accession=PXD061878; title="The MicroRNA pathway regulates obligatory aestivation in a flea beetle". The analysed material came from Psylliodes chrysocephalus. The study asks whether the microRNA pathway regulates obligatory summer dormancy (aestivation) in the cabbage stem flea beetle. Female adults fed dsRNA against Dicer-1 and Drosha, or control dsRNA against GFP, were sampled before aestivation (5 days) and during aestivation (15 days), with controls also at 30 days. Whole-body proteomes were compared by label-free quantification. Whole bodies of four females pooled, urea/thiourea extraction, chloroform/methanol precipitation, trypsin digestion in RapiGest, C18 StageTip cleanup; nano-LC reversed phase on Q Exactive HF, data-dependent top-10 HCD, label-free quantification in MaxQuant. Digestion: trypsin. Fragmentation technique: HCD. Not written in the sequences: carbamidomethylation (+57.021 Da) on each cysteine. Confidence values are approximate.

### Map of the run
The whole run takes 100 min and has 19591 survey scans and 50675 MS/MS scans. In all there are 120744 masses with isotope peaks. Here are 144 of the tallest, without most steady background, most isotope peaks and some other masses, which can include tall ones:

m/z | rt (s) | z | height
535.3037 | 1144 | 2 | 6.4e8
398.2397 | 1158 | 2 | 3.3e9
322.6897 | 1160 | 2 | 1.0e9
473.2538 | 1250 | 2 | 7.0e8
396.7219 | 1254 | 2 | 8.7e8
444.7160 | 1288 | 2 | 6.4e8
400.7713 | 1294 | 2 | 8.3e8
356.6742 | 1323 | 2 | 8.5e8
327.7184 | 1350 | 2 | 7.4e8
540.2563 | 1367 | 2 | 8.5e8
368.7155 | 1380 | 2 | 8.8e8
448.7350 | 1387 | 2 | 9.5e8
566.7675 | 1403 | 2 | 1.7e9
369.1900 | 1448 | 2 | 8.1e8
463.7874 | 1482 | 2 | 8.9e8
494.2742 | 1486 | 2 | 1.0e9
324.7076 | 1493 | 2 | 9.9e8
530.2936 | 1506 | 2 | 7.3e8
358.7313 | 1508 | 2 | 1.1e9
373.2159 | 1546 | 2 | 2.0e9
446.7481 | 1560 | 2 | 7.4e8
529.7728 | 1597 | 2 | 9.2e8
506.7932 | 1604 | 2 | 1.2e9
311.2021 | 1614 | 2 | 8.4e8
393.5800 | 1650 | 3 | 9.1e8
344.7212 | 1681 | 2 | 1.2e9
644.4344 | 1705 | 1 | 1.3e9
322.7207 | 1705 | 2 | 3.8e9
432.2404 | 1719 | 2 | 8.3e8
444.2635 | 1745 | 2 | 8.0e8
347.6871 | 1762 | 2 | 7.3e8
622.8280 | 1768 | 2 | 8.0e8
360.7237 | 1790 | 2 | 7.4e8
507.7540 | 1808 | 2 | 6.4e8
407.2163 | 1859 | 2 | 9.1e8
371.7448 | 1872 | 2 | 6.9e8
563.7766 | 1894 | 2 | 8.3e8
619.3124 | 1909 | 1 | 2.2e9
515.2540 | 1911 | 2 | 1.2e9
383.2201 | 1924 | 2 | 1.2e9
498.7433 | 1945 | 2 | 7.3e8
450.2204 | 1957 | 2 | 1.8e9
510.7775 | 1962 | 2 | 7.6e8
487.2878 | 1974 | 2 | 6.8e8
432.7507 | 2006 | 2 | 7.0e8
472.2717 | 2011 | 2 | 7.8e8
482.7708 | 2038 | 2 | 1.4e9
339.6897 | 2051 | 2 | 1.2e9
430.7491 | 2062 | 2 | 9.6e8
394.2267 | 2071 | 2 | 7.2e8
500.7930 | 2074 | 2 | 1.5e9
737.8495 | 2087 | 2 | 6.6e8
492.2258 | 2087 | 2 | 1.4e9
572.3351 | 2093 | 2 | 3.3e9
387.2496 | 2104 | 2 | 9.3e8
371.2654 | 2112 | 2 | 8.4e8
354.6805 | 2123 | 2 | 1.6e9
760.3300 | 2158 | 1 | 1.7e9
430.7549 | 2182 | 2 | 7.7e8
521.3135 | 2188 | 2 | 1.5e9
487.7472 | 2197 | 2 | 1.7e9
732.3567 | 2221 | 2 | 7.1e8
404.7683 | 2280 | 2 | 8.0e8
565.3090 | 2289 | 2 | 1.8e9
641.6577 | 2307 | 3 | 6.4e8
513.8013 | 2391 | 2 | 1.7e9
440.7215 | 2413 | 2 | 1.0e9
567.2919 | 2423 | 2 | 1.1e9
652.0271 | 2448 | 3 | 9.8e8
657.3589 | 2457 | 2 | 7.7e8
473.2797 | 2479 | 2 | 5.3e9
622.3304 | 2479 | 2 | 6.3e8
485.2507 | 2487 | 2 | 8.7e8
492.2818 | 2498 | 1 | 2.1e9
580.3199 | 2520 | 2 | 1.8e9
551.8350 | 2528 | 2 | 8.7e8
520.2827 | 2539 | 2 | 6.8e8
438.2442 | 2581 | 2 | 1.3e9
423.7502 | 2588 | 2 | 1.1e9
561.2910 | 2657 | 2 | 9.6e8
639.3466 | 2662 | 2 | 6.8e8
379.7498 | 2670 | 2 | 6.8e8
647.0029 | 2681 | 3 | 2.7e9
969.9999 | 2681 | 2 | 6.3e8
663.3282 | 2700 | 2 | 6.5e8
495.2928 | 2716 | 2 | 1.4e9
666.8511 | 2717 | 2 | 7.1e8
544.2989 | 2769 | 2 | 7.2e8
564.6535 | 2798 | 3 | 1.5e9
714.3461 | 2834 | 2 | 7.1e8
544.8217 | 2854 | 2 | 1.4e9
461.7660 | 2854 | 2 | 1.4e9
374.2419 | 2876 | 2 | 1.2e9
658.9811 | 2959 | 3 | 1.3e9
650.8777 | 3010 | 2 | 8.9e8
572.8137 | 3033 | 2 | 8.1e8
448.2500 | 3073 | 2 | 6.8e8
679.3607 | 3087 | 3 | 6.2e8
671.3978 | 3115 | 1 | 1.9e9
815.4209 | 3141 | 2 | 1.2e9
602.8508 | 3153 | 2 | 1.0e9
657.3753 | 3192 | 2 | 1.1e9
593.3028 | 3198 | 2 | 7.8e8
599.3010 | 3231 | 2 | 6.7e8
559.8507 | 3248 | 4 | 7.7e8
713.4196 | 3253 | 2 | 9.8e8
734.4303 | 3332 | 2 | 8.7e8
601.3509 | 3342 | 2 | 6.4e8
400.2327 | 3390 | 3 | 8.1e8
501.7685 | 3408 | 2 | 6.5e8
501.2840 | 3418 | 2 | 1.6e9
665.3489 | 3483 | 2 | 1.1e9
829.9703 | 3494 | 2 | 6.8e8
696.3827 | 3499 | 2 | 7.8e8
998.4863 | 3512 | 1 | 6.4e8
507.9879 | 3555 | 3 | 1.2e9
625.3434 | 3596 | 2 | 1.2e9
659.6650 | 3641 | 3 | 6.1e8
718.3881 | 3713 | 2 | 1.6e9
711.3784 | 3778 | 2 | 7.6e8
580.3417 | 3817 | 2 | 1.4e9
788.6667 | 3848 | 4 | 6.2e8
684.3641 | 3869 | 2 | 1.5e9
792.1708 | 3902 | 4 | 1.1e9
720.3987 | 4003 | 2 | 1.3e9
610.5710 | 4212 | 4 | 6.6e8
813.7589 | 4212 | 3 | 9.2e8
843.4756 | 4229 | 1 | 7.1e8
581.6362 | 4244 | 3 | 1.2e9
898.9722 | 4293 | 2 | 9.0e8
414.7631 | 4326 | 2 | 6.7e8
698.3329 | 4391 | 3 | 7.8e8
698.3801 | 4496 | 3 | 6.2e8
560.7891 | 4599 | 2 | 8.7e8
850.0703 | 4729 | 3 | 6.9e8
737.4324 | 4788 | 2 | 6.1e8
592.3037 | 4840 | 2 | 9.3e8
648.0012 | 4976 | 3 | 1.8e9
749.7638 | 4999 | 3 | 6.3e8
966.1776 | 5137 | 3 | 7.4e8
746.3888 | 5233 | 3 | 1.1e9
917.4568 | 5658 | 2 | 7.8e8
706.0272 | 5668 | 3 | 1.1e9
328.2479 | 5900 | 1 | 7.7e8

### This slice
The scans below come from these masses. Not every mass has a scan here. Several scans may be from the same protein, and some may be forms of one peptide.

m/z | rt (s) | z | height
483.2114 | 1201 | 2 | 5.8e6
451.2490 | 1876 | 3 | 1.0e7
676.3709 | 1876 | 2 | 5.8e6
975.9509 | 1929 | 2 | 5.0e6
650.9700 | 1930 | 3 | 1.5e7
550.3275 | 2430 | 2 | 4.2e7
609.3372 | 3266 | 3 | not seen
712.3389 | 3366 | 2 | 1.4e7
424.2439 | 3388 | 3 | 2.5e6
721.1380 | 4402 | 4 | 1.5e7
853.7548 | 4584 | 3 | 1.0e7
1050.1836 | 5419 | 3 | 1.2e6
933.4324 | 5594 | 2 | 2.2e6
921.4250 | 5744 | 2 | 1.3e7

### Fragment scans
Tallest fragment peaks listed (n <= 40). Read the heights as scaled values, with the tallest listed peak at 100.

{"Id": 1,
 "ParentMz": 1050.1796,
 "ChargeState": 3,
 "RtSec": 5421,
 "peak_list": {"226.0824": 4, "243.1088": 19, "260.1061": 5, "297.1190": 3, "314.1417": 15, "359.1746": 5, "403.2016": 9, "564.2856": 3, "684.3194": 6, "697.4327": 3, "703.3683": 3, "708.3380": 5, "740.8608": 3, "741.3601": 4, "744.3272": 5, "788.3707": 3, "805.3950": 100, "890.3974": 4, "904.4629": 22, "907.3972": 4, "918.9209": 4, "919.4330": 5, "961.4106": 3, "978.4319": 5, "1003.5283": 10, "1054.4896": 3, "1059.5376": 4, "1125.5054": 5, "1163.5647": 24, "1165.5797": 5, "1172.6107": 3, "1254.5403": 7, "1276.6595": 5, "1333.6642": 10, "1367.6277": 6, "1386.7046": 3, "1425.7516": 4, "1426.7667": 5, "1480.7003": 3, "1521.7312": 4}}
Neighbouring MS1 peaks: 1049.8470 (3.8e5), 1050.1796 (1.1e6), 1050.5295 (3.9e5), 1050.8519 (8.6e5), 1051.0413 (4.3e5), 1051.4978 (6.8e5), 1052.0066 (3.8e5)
Rank 1: unidentified

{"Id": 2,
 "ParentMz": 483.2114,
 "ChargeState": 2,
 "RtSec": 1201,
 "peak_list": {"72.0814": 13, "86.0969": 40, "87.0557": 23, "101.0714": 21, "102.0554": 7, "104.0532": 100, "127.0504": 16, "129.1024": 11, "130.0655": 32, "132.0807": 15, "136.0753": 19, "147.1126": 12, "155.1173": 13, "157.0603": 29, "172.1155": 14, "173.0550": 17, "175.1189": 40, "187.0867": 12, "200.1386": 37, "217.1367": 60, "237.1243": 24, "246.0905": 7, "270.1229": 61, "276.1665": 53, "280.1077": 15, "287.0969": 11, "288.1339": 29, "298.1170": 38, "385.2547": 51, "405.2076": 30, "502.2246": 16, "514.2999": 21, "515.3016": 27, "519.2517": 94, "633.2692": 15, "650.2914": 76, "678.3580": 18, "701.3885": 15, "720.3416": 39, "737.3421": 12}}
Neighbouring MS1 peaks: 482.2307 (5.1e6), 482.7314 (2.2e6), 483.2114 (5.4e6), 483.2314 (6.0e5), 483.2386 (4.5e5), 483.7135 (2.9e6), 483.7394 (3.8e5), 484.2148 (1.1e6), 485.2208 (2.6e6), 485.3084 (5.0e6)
Rank 1: EWMNETR
Match confidence: confident, 99%
Competing matches: none
Annotation: 87.0557 immonium N | 102.0554 a1 | 104.0532 immonium M | 175.1189 y1 | 246.0905 int(MN) | 276.1665 y2 | 288.1339 a2 | 298.1170 b2-H2O | 405.2076 y3 | 502.2246 y4-NH3 | 519.2517 y4 | 633.2692 y5-NH3 | 650.2914 y5

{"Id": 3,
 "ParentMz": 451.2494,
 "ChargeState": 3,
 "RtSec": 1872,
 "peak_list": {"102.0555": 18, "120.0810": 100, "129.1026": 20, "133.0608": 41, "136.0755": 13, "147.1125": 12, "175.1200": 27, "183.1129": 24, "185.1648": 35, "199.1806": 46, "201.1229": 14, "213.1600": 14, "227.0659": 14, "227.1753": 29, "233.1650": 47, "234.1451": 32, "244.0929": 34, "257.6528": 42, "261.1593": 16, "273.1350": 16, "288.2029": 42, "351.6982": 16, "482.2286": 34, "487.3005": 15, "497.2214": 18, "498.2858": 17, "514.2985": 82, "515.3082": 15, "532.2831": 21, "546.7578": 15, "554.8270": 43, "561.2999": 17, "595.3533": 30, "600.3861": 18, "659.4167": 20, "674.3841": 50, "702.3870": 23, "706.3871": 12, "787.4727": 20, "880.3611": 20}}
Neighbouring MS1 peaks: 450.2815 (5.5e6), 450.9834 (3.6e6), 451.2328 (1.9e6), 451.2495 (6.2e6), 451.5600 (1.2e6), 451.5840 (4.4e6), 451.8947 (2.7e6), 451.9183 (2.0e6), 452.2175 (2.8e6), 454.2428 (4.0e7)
Rank 1: DQIRPLDPEIR
Match confidence: confident, 99%
Competing matches: none
Annotation: 102.0555 immonium E | 175.1200 y1 | 227.0659 b2-NH3 | 244.0929 b2 | 257.6528 y4^2 | 288.2029 y2 | 498.2858 y8^2 | 514.2985 y4 | 554.8270 y9^2 | 706.3871 b6-NH3

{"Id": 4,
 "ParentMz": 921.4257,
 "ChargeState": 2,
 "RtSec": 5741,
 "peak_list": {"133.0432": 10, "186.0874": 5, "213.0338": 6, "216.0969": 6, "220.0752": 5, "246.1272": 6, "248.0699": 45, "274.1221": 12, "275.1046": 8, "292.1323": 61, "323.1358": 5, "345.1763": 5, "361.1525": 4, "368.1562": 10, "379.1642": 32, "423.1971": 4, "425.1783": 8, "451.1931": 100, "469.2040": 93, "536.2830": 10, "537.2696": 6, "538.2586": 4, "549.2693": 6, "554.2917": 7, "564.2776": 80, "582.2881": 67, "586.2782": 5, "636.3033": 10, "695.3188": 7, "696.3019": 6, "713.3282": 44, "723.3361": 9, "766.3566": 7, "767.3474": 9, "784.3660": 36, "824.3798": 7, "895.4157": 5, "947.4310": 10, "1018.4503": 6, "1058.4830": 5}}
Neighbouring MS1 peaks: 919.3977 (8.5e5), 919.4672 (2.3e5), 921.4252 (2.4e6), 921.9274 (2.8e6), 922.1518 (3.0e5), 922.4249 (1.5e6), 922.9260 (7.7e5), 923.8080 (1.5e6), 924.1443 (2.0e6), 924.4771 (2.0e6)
Rank 1: [Gln->pyro-Glu]-QAANTLMAYATSSGLSCL
Match confidence: confident, 99%
Competing matches: none
Annotation: 133.0432 immonium C(cam) | 186.0874 int(AN) | 216.0969 int(NT) | 220.0752 int(SC-CO) | 248.0699 int(SC) | 274.1221 y2-H2O | 292.1323 y2 | 345.1763 int(SSGL) | 361.1525 y3-H2O | 368.1562 b4 | 379.1642 y3 | 451.1931 b5-H2O | 469.2040 b5 | 549.2693 y5 | 554.2917 a6 | 564.2776 b6-H2O | 582.2881 b6 | 636.3033 y6 | 695.3188 b7-H2O | 696.3019 b7-NH3 | 713.3282 b7 | 723.3361 y7 | 766.3566 b8-H2O | 784.3660 b8 | 824.3798 y8 | 895.4157 y9 | 947.4310 b9 | 1058.4830 y10

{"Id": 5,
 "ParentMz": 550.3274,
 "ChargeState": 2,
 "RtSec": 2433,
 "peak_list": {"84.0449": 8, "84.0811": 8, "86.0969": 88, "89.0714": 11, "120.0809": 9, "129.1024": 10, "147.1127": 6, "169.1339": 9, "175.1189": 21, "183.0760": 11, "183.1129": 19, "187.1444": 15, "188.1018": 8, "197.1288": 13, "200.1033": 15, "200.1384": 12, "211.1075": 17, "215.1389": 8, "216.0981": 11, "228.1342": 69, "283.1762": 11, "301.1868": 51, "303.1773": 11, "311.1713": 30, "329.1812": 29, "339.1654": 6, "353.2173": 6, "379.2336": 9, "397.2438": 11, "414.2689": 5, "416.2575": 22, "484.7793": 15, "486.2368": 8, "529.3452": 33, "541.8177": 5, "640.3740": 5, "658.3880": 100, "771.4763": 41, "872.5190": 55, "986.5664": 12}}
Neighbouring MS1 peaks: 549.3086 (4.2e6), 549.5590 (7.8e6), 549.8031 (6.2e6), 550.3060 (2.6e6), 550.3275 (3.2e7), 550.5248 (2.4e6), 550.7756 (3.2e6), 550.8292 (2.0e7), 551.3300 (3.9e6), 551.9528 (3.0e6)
Rank 1: LNTIEILQR
Match confidence: confident, 99%
Competing matches: none
Annotation: 84.0449 immonium E-H2O | 86.0969 immonium L/I | 175.1189 y1 | 187.1444 int(TI-CO) | 188.1018 int(NT-CO) | 197.1288 int(TI-H2O) | 200.1384 a2 | 211.1075 b2-NH3 | 215.1389 int(TI) | 216.0981 int(NT) | 228.1342 b2 | 301.1868 a3 | 303.1773 y2 | 311.1713 b3-H2O | 329.1812 b3 | 416.2575 y3 | 484.7793 y8-H2O^2 | 529.3452 y4 | 541.8177 prec-NH3^2 | 640.3740 y5-H2O | 658.3880 y5 | 771.4763 y6 | 872.5190 y7 | 986.5664 y8

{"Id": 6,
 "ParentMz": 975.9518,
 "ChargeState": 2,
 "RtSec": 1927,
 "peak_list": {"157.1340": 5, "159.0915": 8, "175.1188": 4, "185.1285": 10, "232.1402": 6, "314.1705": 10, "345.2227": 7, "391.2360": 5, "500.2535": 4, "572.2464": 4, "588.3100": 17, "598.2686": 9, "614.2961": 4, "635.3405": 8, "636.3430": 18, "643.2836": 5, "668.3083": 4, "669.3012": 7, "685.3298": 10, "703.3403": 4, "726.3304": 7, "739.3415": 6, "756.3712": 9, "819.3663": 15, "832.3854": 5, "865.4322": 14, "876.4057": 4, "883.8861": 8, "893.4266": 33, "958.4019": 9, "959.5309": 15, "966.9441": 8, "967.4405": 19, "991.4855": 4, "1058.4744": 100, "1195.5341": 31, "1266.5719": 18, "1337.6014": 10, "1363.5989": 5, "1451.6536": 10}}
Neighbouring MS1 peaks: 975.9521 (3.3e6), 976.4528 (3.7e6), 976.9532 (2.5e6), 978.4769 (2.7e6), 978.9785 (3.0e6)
Rank 1: ALEWNAAHPEEDNEIGR
Match confidence: confident, 99%
Competing matches: none
Annotation: 157.1340 a2 | 159.0915 immonium W | 175.1188 y1 | 185.1285 b2 | 232.1402 y2 | 314.1705 b3 | 345.2227 y3 | 500.2535 b4 | 588.3100 y5 | 598.2686 y10^2 | 614.2961 b5 | 668.3083 b6-NH3 | 669.3012 y12^2 | 685.3298 b6 | 703.3403 y6 | 726.3304 y13^2 | 739.3415 b7-NH3 | 756.3712 b7 | 819.3663 y14^2 | 832.3854 y7 | 865.4322 a8 | 876.4057 b8-NH3 | 883.8861 y15^2 | 893.4266 b8 | 966.9441 prec-H2O^2 | 967.4405 prec-NH3^2 | 1058.4744 y9 | 1195.5341 y10 | 1266.5719 y11 | 1337.6014 y12 | 1363.5989 b12 | 1451.6536 y13

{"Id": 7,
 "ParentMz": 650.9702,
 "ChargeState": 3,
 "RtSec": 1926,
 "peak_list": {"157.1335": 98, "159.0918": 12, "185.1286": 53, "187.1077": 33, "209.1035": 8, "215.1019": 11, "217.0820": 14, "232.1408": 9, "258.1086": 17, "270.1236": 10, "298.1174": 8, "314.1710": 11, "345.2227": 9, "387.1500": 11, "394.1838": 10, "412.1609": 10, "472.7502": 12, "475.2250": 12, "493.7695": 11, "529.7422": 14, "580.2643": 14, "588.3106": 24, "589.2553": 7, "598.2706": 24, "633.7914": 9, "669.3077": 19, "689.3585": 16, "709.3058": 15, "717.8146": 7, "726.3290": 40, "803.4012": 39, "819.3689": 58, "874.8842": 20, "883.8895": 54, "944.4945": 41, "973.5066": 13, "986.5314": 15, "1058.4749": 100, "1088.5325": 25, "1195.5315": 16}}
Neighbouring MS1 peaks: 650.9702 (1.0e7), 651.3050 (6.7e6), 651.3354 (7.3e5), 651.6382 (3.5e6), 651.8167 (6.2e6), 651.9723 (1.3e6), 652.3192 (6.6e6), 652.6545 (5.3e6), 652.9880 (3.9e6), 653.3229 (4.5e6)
The same neutral mass as scan 6, in a different charge state and at about the same time. Recurring here: scan 6's y5, y9, y10, y10^2, y12^2, y13^2, y14^2 and y15^2.
Rank 1: ALEWNAAHPEEDNEIGR
Match confidence: confident, 99%
Competing matches: none
Annotation: 157.1335 a2 | 159.0918 immonium W | 185.1286 b2 | 209.1035 int(AH) | 232.1408 y2 | 314.1710 b3 | 345.2227 y3 | 394.1838 int(NAAH) | 529.7422 y9^2 | 588.3106 y5 | 598.2706 y10^2 | 633.7914 y11^2 | 669.3077 y12^2 | 717.8146 y13-NH3^2 | 726.3290 y13^2 | 819.3689 y14^2 | 874.8842 y15-H2O^2 | 883.8895 y15^2 | 1058.4749 y9 | 1195.5315 y10

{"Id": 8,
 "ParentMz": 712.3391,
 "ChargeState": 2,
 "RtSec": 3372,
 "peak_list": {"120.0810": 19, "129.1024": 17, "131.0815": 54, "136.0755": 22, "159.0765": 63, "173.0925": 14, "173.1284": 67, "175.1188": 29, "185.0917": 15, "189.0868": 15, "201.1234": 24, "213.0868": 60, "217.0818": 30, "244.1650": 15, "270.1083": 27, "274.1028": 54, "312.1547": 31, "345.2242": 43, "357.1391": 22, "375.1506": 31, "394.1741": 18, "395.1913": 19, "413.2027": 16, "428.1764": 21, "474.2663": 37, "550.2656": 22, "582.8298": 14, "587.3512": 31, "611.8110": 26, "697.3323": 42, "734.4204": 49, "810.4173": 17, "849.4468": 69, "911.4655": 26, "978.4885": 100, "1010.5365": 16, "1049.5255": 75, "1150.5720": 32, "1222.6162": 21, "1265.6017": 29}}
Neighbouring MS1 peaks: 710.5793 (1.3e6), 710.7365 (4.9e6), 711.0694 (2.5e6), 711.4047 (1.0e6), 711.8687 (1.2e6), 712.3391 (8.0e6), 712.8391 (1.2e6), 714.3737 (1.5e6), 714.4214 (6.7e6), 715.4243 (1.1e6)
Rank 1: SADTAEDFIEGLR
Match confidence: confident, 99%
Competing matches: none
Annotation: 120.0810 immonium F | 131.0815 a2 | 159.0765 b2 | 173.0925 int(TA) | 175.1188 y1 | 189.0868 int(DT-CO) | 217.0818 int(DT) | 274.1028 b3 | 345.2242 y3 | 357.1391 b4-H2O | 375.1506 b4 | 428.1764 b5-H2O | 474.2663 y4 | 587.3512 y5 | 734.4204 y6 | 849.4468 y7 | 978.4885 y8 | 1049.5255 y9 | 1150.5720 y10 | 1265.6017 y11

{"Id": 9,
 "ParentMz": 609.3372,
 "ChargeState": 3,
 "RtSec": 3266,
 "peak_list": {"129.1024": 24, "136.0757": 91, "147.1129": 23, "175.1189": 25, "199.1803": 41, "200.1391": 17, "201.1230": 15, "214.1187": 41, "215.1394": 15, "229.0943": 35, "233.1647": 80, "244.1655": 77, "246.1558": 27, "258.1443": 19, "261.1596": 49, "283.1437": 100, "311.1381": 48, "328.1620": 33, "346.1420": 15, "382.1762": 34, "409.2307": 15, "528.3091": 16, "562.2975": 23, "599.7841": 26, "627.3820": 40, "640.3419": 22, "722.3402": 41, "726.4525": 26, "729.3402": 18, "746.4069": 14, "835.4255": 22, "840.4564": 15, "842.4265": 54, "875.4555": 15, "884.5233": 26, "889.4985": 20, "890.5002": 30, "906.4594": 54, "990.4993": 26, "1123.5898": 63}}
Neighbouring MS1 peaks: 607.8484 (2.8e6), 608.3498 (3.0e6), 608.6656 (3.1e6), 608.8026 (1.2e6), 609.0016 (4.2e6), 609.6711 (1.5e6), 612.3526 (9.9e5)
Rank 1: AAVEKDDLVSAVVNGIPK at M+1
Match confidence: fairly confident, 90%
Competing matches: none
Annotation: 129.1024 y1-H2O | 147.1129 y1 | 244.1655 y2 | 258.1443 int(VSA) | 528.3091 y5 | 627.3820 y6 | 640.3419 b13-H2O^2 | 726.4525 y7 | 729.3402 b7 | 842.4265 b8 | 884.5233 y9

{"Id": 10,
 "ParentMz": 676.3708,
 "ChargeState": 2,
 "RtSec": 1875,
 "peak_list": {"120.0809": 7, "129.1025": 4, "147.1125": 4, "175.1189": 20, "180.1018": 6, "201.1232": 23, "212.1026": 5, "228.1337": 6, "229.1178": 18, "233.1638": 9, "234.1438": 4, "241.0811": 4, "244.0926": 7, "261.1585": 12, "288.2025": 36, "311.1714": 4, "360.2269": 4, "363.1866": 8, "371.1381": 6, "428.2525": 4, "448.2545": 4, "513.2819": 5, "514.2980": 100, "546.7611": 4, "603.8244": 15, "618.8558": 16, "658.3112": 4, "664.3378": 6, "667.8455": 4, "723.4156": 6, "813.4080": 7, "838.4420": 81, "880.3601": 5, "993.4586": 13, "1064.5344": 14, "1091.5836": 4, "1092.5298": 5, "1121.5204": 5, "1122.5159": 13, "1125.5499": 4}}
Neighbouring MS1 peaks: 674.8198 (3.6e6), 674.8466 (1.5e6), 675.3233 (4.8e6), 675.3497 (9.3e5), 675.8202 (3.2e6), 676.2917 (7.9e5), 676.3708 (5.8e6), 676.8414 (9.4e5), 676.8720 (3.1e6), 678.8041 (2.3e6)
The same neutral mass as scan 3, at another charge and at about the same time. Shared peaks include scan 3's b2, y1, y2 and y4.
Rank 1: DQIRPLDPEIR
Match confidence: confident, 99%
Competing matches: none
Annotation: 175.1189 y1 | 201.1232 int(LD-CO) | 229.1178 int(LD) | 244.0926 b2 | 288.2025 y2 | 513.2819 b4 | 514.2980 y4 | 618.8558 y10^2 | 723.4156 b6 | 838.4420 b7 | 1064.5344 b9

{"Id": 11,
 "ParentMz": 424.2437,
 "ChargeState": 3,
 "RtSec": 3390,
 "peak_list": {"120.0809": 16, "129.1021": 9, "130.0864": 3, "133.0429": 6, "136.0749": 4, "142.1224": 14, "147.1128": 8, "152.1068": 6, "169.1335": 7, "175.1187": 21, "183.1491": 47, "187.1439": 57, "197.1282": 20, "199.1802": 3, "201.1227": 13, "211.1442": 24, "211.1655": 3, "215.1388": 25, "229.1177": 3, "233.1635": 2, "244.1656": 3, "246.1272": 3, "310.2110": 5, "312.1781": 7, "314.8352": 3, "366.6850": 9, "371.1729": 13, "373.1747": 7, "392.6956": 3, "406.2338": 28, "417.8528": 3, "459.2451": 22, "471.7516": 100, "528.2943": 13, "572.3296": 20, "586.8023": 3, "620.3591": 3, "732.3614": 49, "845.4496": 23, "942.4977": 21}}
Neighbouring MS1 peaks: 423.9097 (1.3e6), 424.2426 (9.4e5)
Rank 1: LTLPLCIFHR at M+1
Match confidence: confident, 99%
Competing matches: none
Annotation: 120.0809 immonium F | 133.0429 immonium C(cam) | 175.1187 y1 | 183.1491 int(LP-CO) | 187.1439 a2 | 197.1282 b2-H2O | 211.1442 int(LP) | 215.1388 b2 | 310.2110 b3-H2O | 312.1781 y2 | 314.8352 y7^3 | 366.6850 y5^2 | 371.1729 int(PLC) | 459.2451 y3 | 471.7516 y7^2 | 528.2943 y8^2 | 572.3296 y4 | 732.3614 y5 | 845.4496 y6 | 942.4977 y7

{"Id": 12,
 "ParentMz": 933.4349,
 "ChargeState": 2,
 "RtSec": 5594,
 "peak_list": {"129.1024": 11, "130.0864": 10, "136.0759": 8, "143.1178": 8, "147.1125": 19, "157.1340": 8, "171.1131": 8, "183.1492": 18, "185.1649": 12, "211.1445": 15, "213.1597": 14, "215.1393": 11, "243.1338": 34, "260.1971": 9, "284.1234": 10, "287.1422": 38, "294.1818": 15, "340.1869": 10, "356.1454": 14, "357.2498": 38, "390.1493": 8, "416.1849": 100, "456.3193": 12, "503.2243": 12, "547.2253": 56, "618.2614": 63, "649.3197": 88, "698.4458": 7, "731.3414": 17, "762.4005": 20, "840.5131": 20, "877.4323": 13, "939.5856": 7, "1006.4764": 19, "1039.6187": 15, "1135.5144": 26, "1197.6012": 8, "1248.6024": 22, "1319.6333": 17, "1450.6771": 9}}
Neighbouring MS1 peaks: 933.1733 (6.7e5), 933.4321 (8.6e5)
Rank 1: [Acetyl]-MIEMALEEDLPEEFK
Match confidence: confident, 99%
Competing matches: none
Annotation: 129.1024 y1-H2O | 130.0864 y1-NH3 | 147.1125 y1 | 183.1492 int(LP-CO) | 211.1445 int(LP) | 215.1393 int(IE-CO) | 243.1338 int(IE) | 287.1422 b2 | 294.1818 y2 | 340.1869 int(LPE) | 356.1454 int(PEE) | 416.1849 b3 | 547.2253 b4 | 618.2614 b5 | 649.3197 y5 | 731.3414 b6 | 762.4005 y6 | 877.4323 y7 | 1006.4764 y8 | 1135.5144 y9 | 1248.6024 y10 | 1319.6333 y11 | 1450.6771 y12

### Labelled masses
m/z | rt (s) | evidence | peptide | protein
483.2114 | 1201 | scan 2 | EWMNETR | MICOS complex subunit MIC60 (A0A9P0D8Y2)
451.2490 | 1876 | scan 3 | DQIRPLDPEIR | MICOS complex subunit MIC60 (A0A9P0D8Y2)
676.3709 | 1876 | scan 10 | DQIRPLDPEIR | MICOS complex subunit MIC60 (A0A9P0D8Y2)
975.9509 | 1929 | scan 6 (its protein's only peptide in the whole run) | ALEWNAAHPEEDNEIGR | Uncharacterized protein (A0A9P0CTY3) (rests on one peptide)
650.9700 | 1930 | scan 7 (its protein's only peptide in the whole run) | ALEWNAAHPEEDNEIGR | Uncharacterized protein (A0A9P0CTY3) (rests on one peptide)
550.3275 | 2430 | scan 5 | LNTIEILQR | MICOS complex subunit MIC60 (A0A9P0D8Y2)
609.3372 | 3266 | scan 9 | AAVEKDDLVSAVVNGIPK at M+1 | MICOS complex subunit MIC60 (A0A9P0D8Y2)
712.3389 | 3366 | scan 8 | SADTAEDFIEGLR | EF-hand domain-containing protein (A0A9P0DCN2)
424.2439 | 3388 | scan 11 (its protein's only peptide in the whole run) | LTLPLCIFHR at M+1 | Proton channel OtopLc (A0A9P0CM87) (rests on one peptide)
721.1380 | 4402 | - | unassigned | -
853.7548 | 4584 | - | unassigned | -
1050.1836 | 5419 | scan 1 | unassigned | -
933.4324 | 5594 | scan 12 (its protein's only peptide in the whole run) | [Acetyl]-MIEMALEEDLPEEFK | HSac2 domain-containing protein (A0A9P0GAL6) (rests on one peptide)
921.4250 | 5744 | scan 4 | [Gln->pyro-Glu]-QAANTLMAYATSSGLSCL | MICOS complex subunit MIC60 (A0A9P0D8Y2)

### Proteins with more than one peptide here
- Scans 2, 3, 4, 5, 9 and 10: 5 peptides of MICOS complex subunit MIC60 (PSYICH_LOCUS14393, A0A9P0D8Y2). These scans cover residues 551-561, 566-583, 655-663, 693-699 and 706-723 of its 723 residues.